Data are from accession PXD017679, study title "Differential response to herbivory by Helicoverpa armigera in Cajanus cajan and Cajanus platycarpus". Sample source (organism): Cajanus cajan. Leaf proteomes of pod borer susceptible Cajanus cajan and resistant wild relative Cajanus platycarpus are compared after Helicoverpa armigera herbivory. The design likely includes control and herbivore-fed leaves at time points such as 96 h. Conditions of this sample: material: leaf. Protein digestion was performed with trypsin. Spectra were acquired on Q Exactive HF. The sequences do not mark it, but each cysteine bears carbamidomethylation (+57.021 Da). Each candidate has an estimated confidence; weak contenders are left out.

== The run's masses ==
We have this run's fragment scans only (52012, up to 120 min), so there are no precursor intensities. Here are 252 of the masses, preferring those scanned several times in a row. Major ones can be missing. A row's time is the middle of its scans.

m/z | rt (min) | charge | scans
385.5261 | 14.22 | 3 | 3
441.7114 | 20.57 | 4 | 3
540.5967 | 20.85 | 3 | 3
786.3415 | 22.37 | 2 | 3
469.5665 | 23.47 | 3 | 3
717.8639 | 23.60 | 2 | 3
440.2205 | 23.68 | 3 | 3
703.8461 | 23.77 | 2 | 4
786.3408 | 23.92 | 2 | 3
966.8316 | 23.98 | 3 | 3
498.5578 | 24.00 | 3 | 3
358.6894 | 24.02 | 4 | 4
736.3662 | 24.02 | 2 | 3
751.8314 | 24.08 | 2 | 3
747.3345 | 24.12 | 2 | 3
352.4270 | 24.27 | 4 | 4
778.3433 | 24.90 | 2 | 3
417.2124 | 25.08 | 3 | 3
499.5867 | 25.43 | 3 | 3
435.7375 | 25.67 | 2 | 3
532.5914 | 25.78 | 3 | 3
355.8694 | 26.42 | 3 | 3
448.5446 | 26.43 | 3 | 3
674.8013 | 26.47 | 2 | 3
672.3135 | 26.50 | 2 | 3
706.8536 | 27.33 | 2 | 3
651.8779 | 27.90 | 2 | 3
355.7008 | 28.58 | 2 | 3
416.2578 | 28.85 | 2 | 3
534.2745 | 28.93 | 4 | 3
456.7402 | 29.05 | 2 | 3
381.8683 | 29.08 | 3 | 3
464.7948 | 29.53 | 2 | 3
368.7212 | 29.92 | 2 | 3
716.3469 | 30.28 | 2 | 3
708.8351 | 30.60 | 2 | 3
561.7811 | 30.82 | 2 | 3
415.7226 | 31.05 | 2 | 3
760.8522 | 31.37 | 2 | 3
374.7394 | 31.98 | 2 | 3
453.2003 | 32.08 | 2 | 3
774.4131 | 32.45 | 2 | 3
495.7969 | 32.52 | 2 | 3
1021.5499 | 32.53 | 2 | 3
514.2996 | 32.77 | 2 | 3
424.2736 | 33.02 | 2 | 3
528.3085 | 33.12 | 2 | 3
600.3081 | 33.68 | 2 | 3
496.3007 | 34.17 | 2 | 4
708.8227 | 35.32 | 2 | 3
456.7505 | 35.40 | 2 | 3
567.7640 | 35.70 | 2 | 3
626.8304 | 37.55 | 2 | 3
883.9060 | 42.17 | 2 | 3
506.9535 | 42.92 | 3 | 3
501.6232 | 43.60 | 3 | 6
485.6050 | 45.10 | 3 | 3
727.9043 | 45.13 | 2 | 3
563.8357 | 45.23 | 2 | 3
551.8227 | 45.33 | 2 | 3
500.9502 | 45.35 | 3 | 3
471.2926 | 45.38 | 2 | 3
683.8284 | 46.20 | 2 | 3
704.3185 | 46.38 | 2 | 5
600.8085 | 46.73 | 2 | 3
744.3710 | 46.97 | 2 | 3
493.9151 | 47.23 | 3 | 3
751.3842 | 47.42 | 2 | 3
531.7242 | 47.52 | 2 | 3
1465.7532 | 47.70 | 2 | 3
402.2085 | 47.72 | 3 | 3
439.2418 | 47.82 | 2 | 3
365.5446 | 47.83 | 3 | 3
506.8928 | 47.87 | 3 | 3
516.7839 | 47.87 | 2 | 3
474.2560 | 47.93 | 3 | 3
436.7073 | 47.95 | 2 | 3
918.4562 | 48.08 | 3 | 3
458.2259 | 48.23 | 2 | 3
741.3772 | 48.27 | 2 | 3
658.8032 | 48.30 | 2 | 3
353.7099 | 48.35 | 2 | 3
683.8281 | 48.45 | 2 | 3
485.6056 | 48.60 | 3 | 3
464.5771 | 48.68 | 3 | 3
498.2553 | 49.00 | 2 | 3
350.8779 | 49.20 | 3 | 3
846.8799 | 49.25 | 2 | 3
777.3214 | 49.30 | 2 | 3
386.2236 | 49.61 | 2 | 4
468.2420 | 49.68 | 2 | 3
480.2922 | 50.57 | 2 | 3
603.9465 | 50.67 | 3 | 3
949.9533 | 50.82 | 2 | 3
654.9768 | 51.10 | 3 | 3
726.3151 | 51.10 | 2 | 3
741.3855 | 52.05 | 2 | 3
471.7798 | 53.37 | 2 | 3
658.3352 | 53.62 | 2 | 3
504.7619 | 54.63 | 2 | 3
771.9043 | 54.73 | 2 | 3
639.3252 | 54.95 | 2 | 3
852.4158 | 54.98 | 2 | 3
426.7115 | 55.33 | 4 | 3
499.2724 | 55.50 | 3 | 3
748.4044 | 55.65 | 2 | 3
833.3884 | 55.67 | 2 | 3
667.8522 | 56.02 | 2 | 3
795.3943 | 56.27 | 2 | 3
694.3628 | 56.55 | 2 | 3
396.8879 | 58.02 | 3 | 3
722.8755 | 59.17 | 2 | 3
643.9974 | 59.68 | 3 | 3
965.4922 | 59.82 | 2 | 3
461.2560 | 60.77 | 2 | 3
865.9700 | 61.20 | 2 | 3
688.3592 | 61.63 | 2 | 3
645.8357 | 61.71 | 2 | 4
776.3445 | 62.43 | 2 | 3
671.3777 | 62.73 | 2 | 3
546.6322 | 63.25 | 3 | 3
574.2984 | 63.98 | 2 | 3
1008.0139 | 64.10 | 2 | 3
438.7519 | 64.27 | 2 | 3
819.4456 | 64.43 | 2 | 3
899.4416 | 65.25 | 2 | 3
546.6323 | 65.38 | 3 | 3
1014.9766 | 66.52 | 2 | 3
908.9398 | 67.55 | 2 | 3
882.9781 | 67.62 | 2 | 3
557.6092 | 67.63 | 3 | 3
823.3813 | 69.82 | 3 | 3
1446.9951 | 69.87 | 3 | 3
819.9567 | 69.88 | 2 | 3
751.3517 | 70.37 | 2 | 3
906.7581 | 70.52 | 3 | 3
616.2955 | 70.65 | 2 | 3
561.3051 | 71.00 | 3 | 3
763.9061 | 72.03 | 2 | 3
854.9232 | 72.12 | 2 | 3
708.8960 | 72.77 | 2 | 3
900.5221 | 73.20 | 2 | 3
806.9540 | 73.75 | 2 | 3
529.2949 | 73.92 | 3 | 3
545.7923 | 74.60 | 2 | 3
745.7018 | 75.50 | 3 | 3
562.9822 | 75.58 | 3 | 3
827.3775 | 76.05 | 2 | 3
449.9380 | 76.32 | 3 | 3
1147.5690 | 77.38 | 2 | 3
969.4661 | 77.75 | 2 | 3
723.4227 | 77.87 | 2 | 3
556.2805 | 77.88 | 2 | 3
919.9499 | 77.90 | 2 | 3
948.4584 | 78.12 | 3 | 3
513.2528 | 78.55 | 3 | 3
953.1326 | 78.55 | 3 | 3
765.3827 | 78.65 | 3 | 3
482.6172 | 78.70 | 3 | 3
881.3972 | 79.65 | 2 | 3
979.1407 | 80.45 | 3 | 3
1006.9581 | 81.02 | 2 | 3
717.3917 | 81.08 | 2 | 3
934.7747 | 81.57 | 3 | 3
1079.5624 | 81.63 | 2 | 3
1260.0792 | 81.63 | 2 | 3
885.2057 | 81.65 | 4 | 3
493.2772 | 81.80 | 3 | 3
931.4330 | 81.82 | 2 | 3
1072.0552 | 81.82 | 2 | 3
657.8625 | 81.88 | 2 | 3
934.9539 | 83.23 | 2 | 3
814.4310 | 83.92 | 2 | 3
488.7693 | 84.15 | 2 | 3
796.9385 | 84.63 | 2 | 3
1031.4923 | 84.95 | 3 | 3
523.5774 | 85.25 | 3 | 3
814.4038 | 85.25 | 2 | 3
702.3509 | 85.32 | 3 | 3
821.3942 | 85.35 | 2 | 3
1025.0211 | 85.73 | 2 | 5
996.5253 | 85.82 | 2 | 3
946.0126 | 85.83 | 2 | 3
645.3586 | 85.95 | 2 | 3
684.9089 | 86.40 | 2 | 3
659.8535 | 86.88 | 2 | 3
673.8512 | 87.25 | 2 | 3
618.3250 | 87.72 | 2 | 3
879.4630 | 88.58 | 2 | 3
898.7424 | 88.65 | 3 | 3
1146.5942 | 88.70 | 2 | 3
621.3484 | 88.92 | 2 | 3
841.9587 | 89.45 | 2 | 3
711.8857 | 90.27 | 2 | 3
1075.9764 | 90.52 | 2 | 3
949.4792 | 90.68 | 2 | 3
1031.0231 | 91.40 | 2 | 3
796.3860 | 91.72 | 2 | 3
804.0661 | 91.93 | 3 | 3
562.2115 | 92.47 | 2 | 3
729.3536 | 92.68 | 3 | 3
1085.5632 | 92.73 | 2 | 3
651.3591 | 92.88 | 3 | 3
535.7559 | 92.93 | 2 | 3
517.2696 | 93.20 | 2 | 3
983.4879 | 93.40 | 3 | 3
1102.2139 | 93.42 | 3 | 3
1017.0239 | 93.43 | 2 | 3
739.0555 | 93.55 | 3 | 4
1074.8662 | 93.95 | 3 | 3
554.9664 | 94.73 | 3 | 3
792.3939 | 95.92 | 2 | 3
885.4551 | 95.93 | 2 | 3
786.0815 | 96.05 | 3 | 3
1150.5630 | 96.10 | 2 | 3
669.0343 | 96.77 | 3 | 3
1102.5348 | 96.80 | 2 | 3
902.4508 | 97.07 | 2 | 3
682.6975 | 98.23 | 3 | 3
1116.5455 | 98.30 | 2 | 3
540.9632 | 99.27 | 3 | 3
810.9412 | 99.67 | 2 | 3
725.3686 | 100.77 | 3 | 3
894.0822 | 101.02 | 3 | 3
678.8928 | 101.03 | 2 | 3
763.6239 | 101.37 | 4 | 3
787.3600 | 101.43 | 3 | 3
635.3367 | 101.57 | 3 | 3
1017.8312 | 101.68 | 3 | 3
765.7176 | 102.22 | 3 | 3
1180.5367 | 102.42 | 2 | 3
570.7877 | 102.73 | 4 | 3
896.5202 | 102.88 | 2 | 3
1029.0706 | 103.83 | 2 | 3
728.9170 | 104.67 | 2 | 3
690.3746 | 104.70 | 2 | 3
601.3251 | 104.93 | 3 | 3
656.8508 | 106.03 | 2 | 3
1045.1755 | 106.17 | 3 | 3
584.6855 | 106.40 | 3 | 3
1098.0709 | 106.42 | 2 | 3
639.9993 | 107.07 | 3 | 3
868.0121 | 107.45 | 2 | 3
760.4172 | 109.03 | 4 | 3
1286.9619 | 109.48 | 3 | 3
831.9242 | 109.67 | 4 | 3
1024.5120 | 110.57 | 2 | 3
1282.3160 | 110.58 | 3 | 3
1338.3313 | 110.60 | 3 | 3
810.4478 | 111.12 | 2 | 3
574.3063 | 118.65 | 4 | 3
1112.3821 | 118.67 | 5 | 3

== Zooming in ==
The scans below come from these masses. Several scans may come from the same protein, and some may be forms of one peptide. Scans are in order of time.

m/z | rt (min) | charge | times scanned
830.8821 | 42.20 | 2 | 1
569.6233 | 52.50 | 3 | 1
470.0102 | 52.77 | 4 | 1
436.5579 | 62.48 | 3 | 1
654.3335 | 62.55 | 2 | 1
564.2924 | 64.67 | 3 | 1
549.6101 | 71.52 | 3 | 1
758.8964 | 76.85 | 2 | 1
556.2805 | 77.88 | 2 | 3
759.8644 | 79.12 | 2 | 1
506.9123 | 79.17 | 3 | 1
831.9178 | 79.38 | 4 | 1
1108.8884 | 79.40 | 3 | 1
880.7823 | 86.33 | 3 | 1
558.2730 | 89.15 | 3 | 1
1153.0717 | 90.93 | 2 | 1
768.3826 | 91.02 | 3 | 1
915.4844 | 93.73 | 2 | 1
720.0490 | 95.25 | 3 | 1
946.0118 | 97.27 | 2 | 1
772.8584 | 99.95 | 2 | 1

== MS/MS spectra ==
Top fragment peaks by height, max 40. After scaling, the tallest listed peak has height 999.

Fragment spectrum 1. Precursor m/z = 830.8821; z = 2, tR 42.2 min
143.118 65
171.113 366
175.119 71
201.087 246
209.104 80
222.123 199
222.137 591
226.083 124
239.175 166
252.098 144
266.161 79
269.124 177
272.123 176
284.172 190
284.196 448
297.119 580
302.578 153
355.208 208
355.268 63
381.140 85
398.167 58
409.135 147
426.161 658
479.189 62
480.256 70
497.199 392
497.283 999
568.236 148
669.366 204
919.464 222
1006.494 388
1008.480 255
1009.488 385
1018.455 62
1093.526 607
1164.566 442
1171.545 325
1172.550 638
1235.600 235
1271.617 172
Putative peptide: (pyro)-QNAEAASSSYSNIAHK
Estimated probability: 99%
From: DUF1995 domain-containing protein (KK1_003173, A0A151SQA7)
Peak assignments:
284.172 y2
355.208 y3
669.366 y6
919.464 y8
1006.494 y9
1093.526 y10
1164.566 y11
1235.600 y12
226.083 b2
297.119 b3
426.161 b4
497.199 b5
568.236 b6
266.161 y2-H2O
409.135 b4-NH3
479.189 b5-H2O
269.124 a3
398.167 a4
201.087 AE internal
209.104 AH internal
272.123 AEA internal

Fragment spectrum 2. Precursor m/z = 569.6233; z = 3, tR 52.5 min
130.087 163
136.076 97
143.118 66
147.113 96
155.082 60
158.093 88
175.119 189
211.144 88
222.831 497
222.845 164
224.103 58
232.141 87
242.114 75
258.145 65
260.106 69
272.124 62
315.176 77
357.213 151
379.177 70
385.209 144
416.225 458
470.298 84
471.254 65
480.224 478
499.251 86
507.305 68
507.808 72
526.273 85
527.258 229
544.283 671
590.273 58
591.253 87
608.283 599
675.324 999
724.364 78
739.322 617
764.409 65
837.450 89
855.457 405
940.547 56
Putative peptide: LKDLPGSSGIMQTM(ox)GR
Estimated probability: 99%
From: DUF1995 domain-containing protein (KK1_003173, A0A151SQA7)
Peak assignments:
175.119 y1
232.141 y2
379.177 y3
480.224 y4
608.283 y5
739.322 y6
357.213 b3
470.298 b4
855.457 b9
158.093 y1-NH3
315.176 y3-CH4SO
416.225 y4-CH4SO
544.283 y5-CH4SO
590.273 y5-H2O
591.253 y5-NH3
675.324 y6-CH4SO
837.450 b9-H2O
224.103 PGS-H2O internal
242.114 PGS internal
258.145 SGI internal
499.251 PGSSGI internal

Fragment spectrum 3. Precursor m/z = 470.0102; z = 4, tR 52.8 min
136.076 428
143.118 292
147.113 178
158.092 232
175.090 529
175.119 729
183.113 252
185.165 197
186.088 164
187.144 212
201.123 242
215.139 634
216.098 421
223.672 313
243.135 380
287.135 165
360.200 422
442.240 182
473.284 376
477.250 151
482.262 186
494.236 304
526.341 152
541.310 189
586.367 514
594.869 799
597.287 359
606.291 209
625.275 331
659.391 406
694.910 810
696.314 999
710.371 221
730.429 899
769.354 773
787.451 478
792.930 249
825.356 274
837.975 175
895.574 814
Putative peptide: AMTNAAEHRPVILINAR
Estimated probability: 99%
From: DUF1995 domain-containing protein (KK1_003173, A0A151SQA7)
Peak assignments:
175.119 y1
360.200 y3
473.284 y4
586.367 y5
895.574 y8
526.341 y9++
594.869 y10++
659.391 y11++
694.910 y12++
730.429 y13++
787.451 y14++
837.975 y15++
158.092 y1-NH3
175.090 a2
186.088 NA internal
216.098 TN internal
287.135 TNA internal

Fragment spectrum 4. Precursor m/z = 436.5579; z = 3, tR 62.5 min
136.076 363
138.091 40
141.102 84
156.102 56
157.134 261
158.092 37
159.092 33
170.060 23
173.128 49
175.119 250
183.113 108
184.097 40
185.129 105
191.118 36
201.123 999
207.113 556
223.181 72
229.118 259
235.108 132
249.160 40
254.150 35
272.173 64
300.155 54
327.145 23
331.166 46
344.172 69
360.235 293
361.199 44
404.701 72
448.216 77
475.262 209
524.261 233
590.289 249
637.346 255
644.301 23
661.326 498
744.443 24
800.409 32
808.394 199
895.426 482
Putative peptide: DLALSFADDGKR
Estimated probability: 99%
From: DUF1995 domain-containing protein (KK1_003173, A0A151SQA7)
Peak assignments:
175.119 y1
360.235 y3
475.262 y4
590.289 y5
661.326 y6
331.166 y6++
808.394 y7
404.701 y7++
895.426 y8
448.216 y8++
229.118 b2
300.155 b3
158.092 y1-NH3
644.301 y6-NH3
201.123 a2
157.134 LA-CO internal
185.129 LA internal
207.113 SF-CO internal
235.108 SF internal

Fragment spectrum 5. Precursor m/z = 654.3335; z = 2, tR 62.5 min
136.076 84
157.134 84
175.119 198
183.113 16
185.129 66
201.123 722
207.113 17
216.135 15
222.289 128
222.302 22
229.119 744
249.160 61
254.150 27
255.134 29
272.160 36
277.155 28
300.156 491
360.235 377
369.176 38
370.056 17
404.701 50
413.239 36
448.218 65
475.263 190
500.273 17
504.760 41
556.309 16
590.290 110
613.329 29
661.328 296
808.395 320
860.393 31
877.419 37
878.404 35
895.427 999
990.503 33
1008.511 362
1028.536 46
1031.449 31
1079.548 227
Same neutral mass as scan 4, at another charge and at about the same time. The peaks in common include scan 4's y3, y4, y5, y6, y7, y7++, y8 and y8++.
Putative peptide: DLALSFADDGKR
Estimated probability: 99%
From: DUF1995 domain-containing protein (KK1_003173, A0A151SQA7)
Peak assignments:
175.119 y1
360.235 y3
475.263 y4
590.290 y5
661.328 y6
808.395 y7
404.701 y7++
895.427 y8
448.218 y8++
1008.511 y9
504.760 y9++
1079.548 y10
229.119 b2
300.156 b3
413.239 b4
500.273 b5
877.419 y8-H2O
878.404 y8-NH3
990.503 y9-H2O
201.123 a2
272.160 a3
157.134 LA-CO internal
185.129 LA internal

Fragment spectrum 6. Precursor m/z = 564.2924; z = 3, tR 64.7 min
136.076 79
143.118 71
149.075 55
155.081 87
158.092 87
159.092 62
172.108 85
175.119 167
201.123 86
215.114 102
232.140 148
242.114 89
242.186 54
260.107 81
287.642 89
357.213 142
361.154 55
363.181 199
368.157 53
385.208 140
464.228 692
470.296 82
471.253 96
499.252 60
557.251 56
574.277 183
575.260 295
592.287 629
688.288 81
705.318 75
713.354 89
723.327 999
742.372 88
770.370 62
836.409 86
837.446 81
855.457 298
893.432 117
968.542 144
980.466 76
Against scan 2, the neutral mass is about 15.99 Da lighter. Shared peaks include that scan's b3, b4, b9, y1 and y2. Moved by the same mass: that scan's y3 to 363.181, y4 to 464.228, y5 to 592.287, y6 to 723.327.
Putative peptide: LKDLPGSSGIMQTMGR
Estimated probability: 99%
From: DUF1995 domain-containing protein (KK1_003173, A0A151SQA7)
Peak assignments:
175.119 y1
232.140 y2
363.181 y3
464.228 y4
592.287 y5
723.327 y6
836.409 y7
893.432 y8
980.466 y9
242.186 b2
357.213 b3
470.296 b4
855.457 b9
968.542 b10
158.092 y1-NH3
215.114 y2-NH3
574.277 y5-H2O
575.260 y5-NH3
287.642 y5-H2O++
705.318 y6-H2O
837.446 b9-H2O
155.081 PG internal
242.114 PGS internal
260.107 MQ internal
361.154 MQT internal
499.252 PGSSGI internal

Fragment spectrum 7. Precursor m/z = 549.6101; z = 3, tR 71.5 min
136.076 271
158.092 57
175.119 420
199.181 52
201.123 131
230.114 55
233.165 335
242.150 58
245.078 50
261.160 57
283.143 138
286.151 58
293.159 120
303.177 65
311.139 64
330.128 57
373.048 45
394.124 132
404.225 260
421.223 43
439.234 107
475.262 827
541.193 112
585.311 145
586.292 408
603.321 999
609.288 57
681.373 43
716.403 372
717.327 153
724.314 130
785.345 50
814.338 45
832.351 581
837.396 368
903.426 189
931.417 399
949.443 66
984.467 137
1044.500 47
Putative peptide: KYFYDDVLQATQR
Estimated probability: 99%
From: DUF1995 domain-containing protein (KK1_003173, A0A151SQA7)
Peak assignments:
175.119 y1
303.177 y2
404.225 y3
475.262 y4
603.321 y5
716.403 y6
439.234 b3
717.327 b5
832.351 b6
931.417 b7
1044.500 b8
158.092 y1-NH3
286.151 y2-NH3
585.311 y5-H2O
586.292 y5-NH3
293.159 y5-H2O++
421.223 b3-H2O
814.338 b6-H2O
903.426 a7
230.114 TQ internal
242.150 LQ internal
283.143 YF-CO internal
311.139 YF internal
330.128 DDV internal
394.124 YDD internal
541.193 FYDD internal
136.076 imm Y

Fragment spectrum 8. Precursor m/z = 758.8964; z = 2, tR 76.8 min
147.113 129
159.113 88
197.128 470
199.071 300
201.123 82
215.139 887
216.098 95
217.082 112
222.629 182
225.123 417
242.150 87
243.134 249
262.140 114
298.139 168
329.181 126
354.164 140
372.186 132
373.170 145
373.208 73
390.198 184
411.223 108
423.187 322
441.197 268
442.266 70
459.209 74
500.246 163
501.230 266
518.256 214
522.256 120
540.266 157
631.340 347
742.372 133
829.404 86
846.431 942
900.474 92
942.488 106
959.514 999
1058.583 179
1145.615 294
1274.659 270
Putative peptide: EIESVLSQLQQDK
Estimated probability: 99%
From: DUF1995 domain-containing protein (KK1_003173, A0A151SQA7)
Peak assignments:
147.113 y1
262.140 y2
390.198 y3
518.256 y4
631.340 y5
846.431 y7
959.514 y8
1058.583 y9
1145.615 y10
1274.659 y11
243.134 b2
459.209 b4
372.186 y3-H2O
373.170 y3-NH3
500.246 y4-H2O
501.230 y4-NH3
742.372 y6-NH3
829.404 y7-NH3
942.488 y8-NH3
225.123 b2-H2O
354.164 b3-H2O
441.197 b4-H2O
540.266 b5-H2O
215.139 a2
199.071 ES-H2O internal
201.123 LS internal
216.098 SQ internal
217.082 ES internal
242.150 QL internal
329.181 LSQ internal
442.266 LSQL internal

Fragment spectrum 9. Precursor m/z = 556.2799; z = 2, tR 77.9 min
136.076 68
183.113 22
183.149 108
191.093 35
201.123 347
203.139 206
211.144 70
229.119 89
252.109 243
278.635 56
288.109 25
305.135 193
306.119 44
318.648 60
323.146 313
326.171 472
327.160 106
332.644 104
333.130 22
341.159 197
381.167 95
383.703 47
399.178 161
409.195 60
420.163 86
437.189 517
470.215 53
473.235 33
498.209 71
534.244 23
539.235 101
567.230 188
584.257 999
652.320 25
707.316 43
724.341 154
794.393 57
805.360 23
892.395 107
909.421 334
Putative peptide: none found

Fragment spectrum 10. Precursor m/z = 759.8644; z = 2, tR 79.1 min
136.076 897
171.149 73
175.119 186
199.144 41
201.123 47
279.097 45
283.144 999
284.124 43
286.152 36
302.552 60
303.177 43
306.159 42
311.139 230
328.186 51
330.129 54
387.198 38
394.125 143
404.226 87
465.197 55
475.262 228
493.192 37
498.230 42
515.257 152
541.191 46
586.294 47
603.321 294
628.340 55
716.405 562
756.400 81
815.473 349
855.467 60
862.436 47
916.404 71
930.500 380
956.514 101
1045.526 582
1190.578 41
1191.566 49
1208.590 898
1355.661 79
Compared with scan 7, this peptide measures about 128.09 Da lighter. Shared peaks include that scan's y1, y2, y3, y4, y5 and y6. Shifted by that mass: scan 7's b3 to 311.139 (b2 here), b8 to 916.404 (b7 here).
Putative peptide: YFYDDVLQATQR
Estimated probability: 99%
From: DUF1995 domain-containing protein (KK1_003173, A0A151SQA7)
Peak assignments:
175.119 y1
303.177 y2
404.226 y3
475.262 y4
603.321 y5
716.405 y6
815.473 y7
930.500 y8
1045.526 y9
1208.590 y10
1355.661 y11
311.139 b2
916.404 b7
286.152 y2-NH3
387.198 y3-NH3
586.294 y5-NH3
1190.578 y10-H2O
1191.566 y10-NH3
283.144 a2
279.097 YD internal
328.186 DVL internal
330.129 DDV internal
394.125 YDD internal
493.192 YDDV internal
541.191 FYDD internal
136.076 imm Y

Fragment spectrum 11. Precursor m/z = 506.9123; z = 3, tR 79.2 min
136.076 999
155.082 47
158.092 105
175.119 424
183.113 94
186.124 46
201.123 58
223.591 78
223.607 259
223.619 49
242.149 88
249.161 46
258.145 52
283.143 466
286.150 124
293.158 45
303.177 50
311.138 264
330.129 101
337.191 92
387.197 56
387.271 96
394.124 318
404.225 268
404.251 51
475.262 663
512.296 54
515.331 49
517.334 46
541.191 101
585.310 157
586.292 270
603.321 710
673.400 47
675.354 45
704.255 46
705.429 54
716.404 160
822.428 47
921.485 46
The same neutral mass as scan 10, at another charge and at about the same time. Recurring here: that scan's b2, y1, y2, y3, y4, y5 and y6.
Putative peptide: YFYDDVLQATQR
Estimated probability: 99%
From: DUF1995 domain-containing protein (KK1_003173, A0A151SQA7)
Peak assignments:
175.119 y1
303.177 y2
404.225 y3
475.262 y4
603.321 y5
716.404 y6
311.138 b2
704.255 b5
158.092 y1-NH3
286.150 y2-NH3
387.197 y3-NH3
585.310 y5-H2O
586.292 y5-NH3
293.158 y5-H2O++
283.143 a2
242.149 LQ internal
330.129 DDV internal
394.124 YDD internal
541.191 FYDD internal
136.076 imm Y

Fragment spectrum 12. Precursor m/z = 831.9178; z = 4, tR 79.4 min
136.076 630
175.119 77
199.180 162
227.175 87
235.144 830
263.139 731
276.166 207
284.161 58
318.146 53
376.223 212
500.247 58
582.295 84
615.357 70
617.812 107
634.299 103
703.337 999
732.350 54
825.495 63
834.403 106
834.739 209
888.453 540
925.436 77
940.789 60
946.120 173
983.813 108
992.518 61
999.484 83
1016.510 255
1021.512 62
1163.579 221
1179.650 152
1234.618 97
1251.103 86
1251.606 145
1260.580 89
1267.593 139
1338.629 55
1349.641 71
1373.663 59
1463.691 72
Putative peptide: YVILSTFPQRPTTDEINDAFQGKPSNETR
Estimated probability: 90%
From: DUF1995 domain-containing protein (KK1_003173, A0A151SQA7)
Peak assignments:
175.119 y1
276.166 y2
703.337 y6
888.453 y8
1016.510 y9
1163.579 y10
582.295 y10++
1234.618 y11
617.812 y11++
1349.641 y12
1463.691 y13
732.350 y13++
1251.103 y22++
834.403 y22+++
946.120 y25+++
983.813 y26+++
1021.512 y27+++
263.139 b2
376.223 b3
999.484 y9-NH3
500.247 y9-NH3++
235.144 a2
199.180 IL-CO internal
227.175 IL internal
136.076 imm Y
834.739 y22+++ isotope
1251.606 y22++ isotope

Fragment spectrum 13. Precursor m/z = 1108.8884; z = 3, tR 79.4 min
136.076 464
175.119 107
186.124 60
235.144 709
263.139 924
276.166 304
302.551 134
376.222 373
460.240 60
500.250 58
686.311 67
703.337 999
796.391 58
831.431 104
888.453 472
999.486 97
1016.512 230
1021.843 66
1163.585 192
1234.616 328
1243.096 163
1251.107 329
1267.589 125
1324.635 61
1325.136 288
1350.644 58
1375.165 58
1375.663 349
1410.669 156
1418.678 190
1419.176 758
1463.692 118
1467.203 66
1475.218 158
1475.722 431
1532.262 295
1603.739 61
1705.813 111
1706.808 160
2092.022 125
Same neutral mass as scan 12, in a different charge state and at about the same time. Recurring here: that scan's y2, y6, y8, y9, y10, y11, y13 and y22++.
Putative peptide: YVILSTFPQRPTTDEINDAFQGKPSNETR
Estimated probability: 99%
From: DUF1995 domain-containing protein (KK1_003173, A0A151SQA7)
Peak assignments:
175.119 y1
276.166 y2
703.337 y6
831.431 y7
888.453 y8
1016.512 y9
1163.585 y10
1234.616 y11
1463.692 y13
1705.813 y15
1251.107 y22++
1324.635 y23++
1375.165 y24++
1418.678 y25++
1475.218 y26++
263.139 b2
376.222 b3
686.311 y6-NH3
999.486 y9-NH3
500.250 y9-NH3++
235.144 a2
186.124 GK internal
136.076 imm Y
1475.722 y26++ isotope
1706.808 y15 isotope

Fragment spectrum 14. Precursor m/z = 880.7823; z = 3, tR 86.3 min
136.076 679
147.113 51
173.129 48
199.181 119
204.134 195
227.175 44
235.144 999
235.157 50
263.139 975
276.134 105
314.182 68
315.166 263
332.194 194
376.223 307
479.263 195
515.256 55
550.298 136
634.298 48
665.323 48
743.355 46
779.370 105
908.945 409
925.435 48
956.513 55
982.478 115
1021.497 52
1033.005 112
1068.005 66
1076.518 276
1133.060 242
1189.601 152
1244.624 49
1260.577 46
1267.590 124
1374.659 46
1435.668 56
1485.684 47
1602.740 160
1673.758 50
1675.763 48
Compared with scan 12, the neutral mass is about 684.32 Da lighter. Shared peaks include that scan's b2 and b3. Shifted by that mass: that scan's y8 to 204.134 (y2 here), y9 to 332.194 (y3 here), y10 to 479.263 (y4 here), y11 to 550.298 (y5 here), y12 to 665.323 (y6 here).
Putative peptide: YVILSTFPQRPTTDEINDAFQGK
Estimated probability: 99%
From: DUF1995 domain-containing protein (KK1_003173, A0A151SQA7)
Peak assignments:
147.113 y1
204.134 y2
332.194 y3
479.263 y4
550.298 y5
665.323 y6
779.370 y7
1021.497 y9
1435.668 y13
908.945 y16++
982.478 y17++
1033.005 y18++
1076.518 y19++
1133.060 y20++
1189.601 y21++
263.139 b2
376.223 b3
314.182 y3-H2O
315.166 y3-NH3
1068.005 y19-NH3++
235.144 a2
199.181 IL-CO internal
227.175 IL internal
276.134 FQ internal
136.076 imm Y

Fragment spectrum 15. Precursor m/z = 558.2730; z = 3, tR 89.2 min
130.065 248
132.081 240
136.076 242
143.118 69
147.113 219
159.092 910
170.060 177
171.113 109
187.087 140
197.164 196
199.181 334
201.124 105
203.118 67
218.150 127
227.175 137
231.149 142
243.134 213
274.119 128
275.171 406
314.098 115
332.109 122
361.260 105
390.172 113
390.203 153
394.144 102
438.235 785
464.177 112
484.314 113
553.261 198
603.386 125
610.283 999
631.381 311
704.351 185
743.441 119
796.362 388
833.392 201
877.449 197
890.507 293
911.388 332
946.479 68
Putative peptide: KILEFMDWGDYGAK
Estimated probability: 99%
From: DUF1995 domain-containing protein (KK1_003173, A0A151SQA7)
Peak assignments:
147.113 y1
218.150 y2
275.171 y3
438.235 y4
553.261 y5
610.283 y6
796.362 y7
911.388 y8
484.314 b4
631.381 b5
877.449 b7
201.124 y2-NH3
390.172 y7-NH3++
603.386 a5
199.181 IL-CO internal
227.175 IL internal
243.134 LE internal
390.203 LEF internal
394.144 FMD internal
136.076 imm Y
159.092 imm W

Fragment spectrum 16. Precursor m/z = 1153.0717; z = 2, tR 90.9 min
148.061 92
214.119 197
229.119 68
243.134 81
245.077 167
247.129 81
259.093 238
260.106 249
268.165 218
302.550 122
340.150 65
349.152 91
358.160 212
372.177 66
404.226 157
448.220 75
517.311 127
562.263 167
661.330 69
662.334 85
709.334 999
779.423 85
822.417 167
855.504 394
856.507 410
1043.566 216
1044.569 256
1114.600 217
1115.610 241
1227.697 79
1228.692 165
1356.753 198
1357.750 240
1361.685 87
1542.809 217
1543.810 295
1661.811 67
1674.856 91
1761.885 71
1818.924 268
Putative peptide: VCVQGSMGEGALAGMPLQLAGTR picked at isotope +2
Estimated probability: 90%
From: DUF1995 domain-containing protein (KK1_003173, A0A151SQA7)
Peak assignments:
404.226 y4
517.311 y5
855.504 y8
1043.566 y10
1114.600 y11
1227.697 y12
260.106 b2
856.507 y8 isotope
1044.569 y10 isotope
1115.610 y11 isotope
1228.692 y12 isotope

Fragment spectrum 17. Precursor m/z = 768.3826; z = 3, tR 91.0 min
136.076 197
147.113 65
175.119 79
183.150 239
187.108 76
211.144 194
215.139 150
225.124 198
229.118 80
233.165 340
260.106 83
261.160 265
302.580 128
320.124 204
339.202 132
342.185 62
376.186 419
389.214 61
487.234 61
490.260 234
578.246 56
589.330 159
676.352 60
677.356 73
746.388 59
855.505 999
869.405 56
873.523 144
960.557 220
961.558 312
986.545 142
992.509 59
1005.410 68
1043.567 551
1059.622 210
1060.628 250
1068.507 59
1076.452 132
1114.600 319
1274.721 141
Putative peptide: VCVQGSMGEGALAGMPLQLAGTR
Estimated probability: 90%
From: DUF1995 domain-containing protein (KK1_003173, A0A151SQA7)
Peak assignments:
175.119 y1
855.505 y8
986.545 y9
1043.567 y10
1114.600 y11
260.106 b2
487.234 b4
1005.410 b10
1076.452 b11
339.202 PLQ internal
342.185 MPL internal
Probable second peptide in the scan: FLDVVSGIIVTNQK [z=2] - y1 147.113, b2 261.160, b3 376.186, y3 389.214, y4 490.260, y5 589.330

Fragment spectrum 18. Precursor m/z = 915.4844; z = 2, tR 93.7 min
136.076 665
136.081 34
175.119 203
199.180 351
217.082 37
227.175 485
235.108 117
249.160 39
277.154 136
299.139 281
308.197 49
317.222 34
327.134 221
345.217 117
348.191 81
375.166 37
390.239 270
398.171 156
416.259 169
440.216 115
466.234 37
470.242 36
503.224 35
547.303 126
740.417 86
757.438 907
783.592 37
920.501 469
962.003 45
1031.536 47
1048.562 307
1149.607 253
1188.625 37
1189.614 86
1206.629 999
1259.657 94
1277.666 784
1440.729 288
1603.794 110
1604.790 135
Putative peptide: LLYYAGTQYPIMGAIR
Estimated probability: 99%
From: DUF1995 domain-containing protein (KK1_003173, A0A151SQA7)
Peak assignments:
175.119 y1
416.259 y4
547.303 y5
757.438 y7
920.501 y8
1048.562 y9
1149.607 y10
1206.629 y11
1277.666 y12
1440.729 y13
1603.794 y14
227.175 b2
390.239 b3
740.417 y7-NH3
1031.536 y9-NH3
1188.625 y11-H2O
1259.657 y12-H2O
199.180 a2
235.108 YA internal
249.160 LY-CO internal
277.154 LY internal
299.139 YY-CO internal
327.134 YY internal
398.171 YYA internal
440.216 LYY internal
470.242 PIMGA internal
136.076 imm Y
1604.790 y14 isotope

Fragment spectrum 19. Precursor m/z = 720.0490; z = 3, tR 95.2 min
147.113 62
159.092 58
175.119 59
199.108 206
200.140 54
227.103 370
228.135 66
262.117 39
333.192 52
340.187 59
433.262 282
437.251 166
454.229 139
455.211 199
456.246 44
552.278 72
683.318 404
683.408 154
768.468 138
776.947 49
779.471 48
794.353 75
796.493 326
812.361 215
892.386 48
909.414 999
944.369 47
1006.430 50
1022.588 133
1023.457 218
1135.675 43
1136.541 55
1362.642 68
Putative peptide: LKVDINIPELNPEMDVYR
Estimated probability: 99%
From: DUF1995 domain-containing protein (KK1_003173, A0A151SQA7)
Peak assignments:
175.119 y1
437.251 y3
552.278 y4
683.318 y5
812.361 y6
909.414 y7
455.211 y7++
1023.457 y8
1136.541 y9
1362.642 y11
683.408 b6
796.493 b7
1022.588 b9
1135.675 b10
794.353 y6-H2O
892.386 y7-NH3
1006.430 y8-NH3
779.471 b7-NH3
199.108 PE-CO internal
200.140 IN-CO internal
227.103 PE internal
228.135 IN internal
340.187 IPE internal
454.229 NIPE internal
456.246 DINI internal

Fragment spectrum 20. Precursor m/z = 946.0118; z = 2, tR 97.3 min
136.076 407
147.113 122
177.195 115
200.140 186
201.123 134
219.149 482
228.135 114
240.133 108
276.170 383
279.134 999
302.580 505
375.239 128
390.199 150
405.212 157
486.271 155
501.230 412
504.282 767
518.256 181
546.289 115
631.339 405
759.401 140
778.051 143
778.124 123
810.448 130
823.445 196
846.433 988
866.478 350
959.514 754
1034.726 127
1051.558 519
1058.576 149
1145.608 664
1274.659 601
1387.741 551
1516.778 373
Compared with scan 8, the neutral mass is about 374.23 Da heavier. The peaks in common include that scan's y3, y4, y5, y7, y8, y9, y10 and y11.
Putative peptide: VFKEIESVLSQLQQDK
Estimated probability: 99%
From: DUF1995 domain-containing protein (KK1_003173, A0A151SQA7)
Peak assignments:
147.113 y1
390.199 y3
518.256 y4
631.339 y5
759.401 y6
846.433 y7
959.514 y8
1058.576 y9
1145.608 y10
1274.659 y11
1387.741 y12
1516.778 y13
375.239 b3
504.282 b4
501.230 y4-NH3
486.271 b4-H2O
219.149 a2
201.123 LS internal
276.170 FK internal
405.212 FKE internal

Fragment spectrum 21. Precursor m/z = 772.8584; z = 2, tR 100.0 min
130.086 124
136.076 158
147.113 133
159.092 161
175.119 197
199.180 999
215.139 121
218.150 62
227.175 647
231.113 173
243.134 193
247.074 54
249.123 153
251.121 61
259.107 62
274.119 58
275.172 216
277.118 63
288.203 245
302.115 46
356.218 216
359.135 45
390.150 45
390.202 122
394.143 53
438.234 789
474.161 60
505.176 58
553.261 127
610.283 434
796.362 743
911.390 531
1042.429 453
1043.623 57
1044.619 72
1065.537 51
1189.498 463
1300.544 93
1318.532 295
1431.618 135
Compared with scan 15, the neutral mass is about 128.09 Da lighter. The peaks in common include scan 15's y1, y2, y3, y4, y5, y6, y7 and y8. Moved by the same mass: scan 15's b4 to 356.218 (b3 here).
Putative peptide: ILEFMDWGDYGAK
Estimated probability: 99%
From: DUF1995 domain-containing protein (KK1_003173, A0A151SQA7)
Peak assignments:
147.113 y1
218.150 y2
275.172 y3
438.234 y4
553.261 y5
610.283 y6
796.362 y7
911.390 y8
1042.429 y9
1189.498 y10
1318.532 y11
1431.618 y12
227.175 b2
356.218 b3
130.086 y1-NH3
199.180 a2
215.139 LE-CO internal
243.134 LE internal
247.074 MD internal
249.123 EF-CO internal
259.107 EF-H2O internal
274.119 DW-CO internal
277.118 EF internal
302.115 DW internal
359.135 DWG internal
390.202 LEF internal
394.143 FMD internal
474.161 DWGD internal
136.076 imm Y
159.092 imm W

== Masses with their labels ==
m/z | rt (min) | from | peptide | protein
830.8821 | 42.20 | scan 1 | (pyro)-QNAEAASSSYSNIAHK | DUF1995 domain-containing protein (A0A151SQA7)
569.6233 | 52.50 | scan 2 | LKDLPGSSGIMQTM(ox)GR | DUF1995 domain-containing protein (A0A151SQA7)
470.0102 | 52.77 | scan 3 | AMTNAAEHRPVILINAR | DUF1995 domain-containing protein (A0A151SQA7)
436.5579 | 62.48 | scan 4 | DLALSFADDGKR | DUF1995 domain-containing protein (A0A151SQA7)
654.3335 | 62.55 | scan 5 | DLALSFADDGKR | DUF1995 domain-containing protein (A0A151SQA7)
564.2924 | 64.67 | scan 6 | LKDLPGSSGIMQTMGR | DUF1995 domain-containing protein (A0A151SQA7)
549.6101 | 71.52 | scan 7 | KYFYDDVLQATQR | DUF1995 domain-containing protein (A0A151SQA7)
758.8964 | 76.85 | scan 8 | EIESVLSQLQQDK | DUF1995 domain-containing protein (A0A151SQA7)
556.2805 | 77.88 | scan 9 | unlabelled | -
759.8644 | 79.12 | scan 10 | YFYDDVLQATQR | DUF1995 domain-containing protein (A0A151SQA7)
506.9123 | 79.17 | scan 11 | YFYDDVLQATQR | DUF1995 domain-containing protein (A0A151SQA7)
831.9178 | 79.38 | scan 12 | YVILSTFPQRPTTDEINDAFQGKPSNETR | DUF1995 domain-containing protein (A0A151SQA7)
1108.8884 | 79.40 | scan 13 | YVILSTFPQRPTTDEINDAFQGKPSNETR | DUF1995 domain-containing protein (A0A151SQA7)
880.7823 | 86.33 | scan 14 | YVILSTFPQRPTTDEINDAFQGK | DUF1995 domain-containing protein (A0A151SQA7)
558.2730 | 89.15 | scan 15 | KILEFMDWGDYGAK | DUF1995 domain-containing protein (A0A151SQA7)
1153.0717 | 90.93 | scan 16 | VCVQGSMGEGALAGMPLQLAGTR picked at isotope +2 | DUF1995 domain-containing protein (A0A151SQA7)
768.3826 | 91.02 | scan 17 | VCVQGSMGEGALAGMPLQLAGTR | DUF1995 domain-containing protein (A0A151SQA7)
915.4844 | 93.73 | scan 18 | LLYYAGTQYPIMGAIR | DUF1995 domain-containing protein (A0A151SQA7)
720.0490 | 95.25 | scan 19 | LKVDINIPELNPEMDVYR | DUF1995 domain-containing protein (A0A151SQA7)
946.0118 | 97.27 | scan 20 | VFKEIESVLSQLQQDK | DUF1995 domain-containing protein (A0A151SQA7)
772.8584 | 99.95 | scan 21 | ILEFMDWGDYGAK | DUF1995 domain-containing protein (A0A151SQA7)

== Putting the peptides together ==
- Scans 1, 2, 3, 4, 5, 6, 7, 8, 10, 11, 12, 13, 14, 15, 16, 17, 18, 19, 20 and 21: 15 peptides of DUF1995 domain-containing protein (KK1_003173, A0A151SQA7). These scans cover residues 70-85, 95-110, 153-165, 174-191, 201-212, 215-251, 291-323, 341-356 and 378-406 of its 421 residues.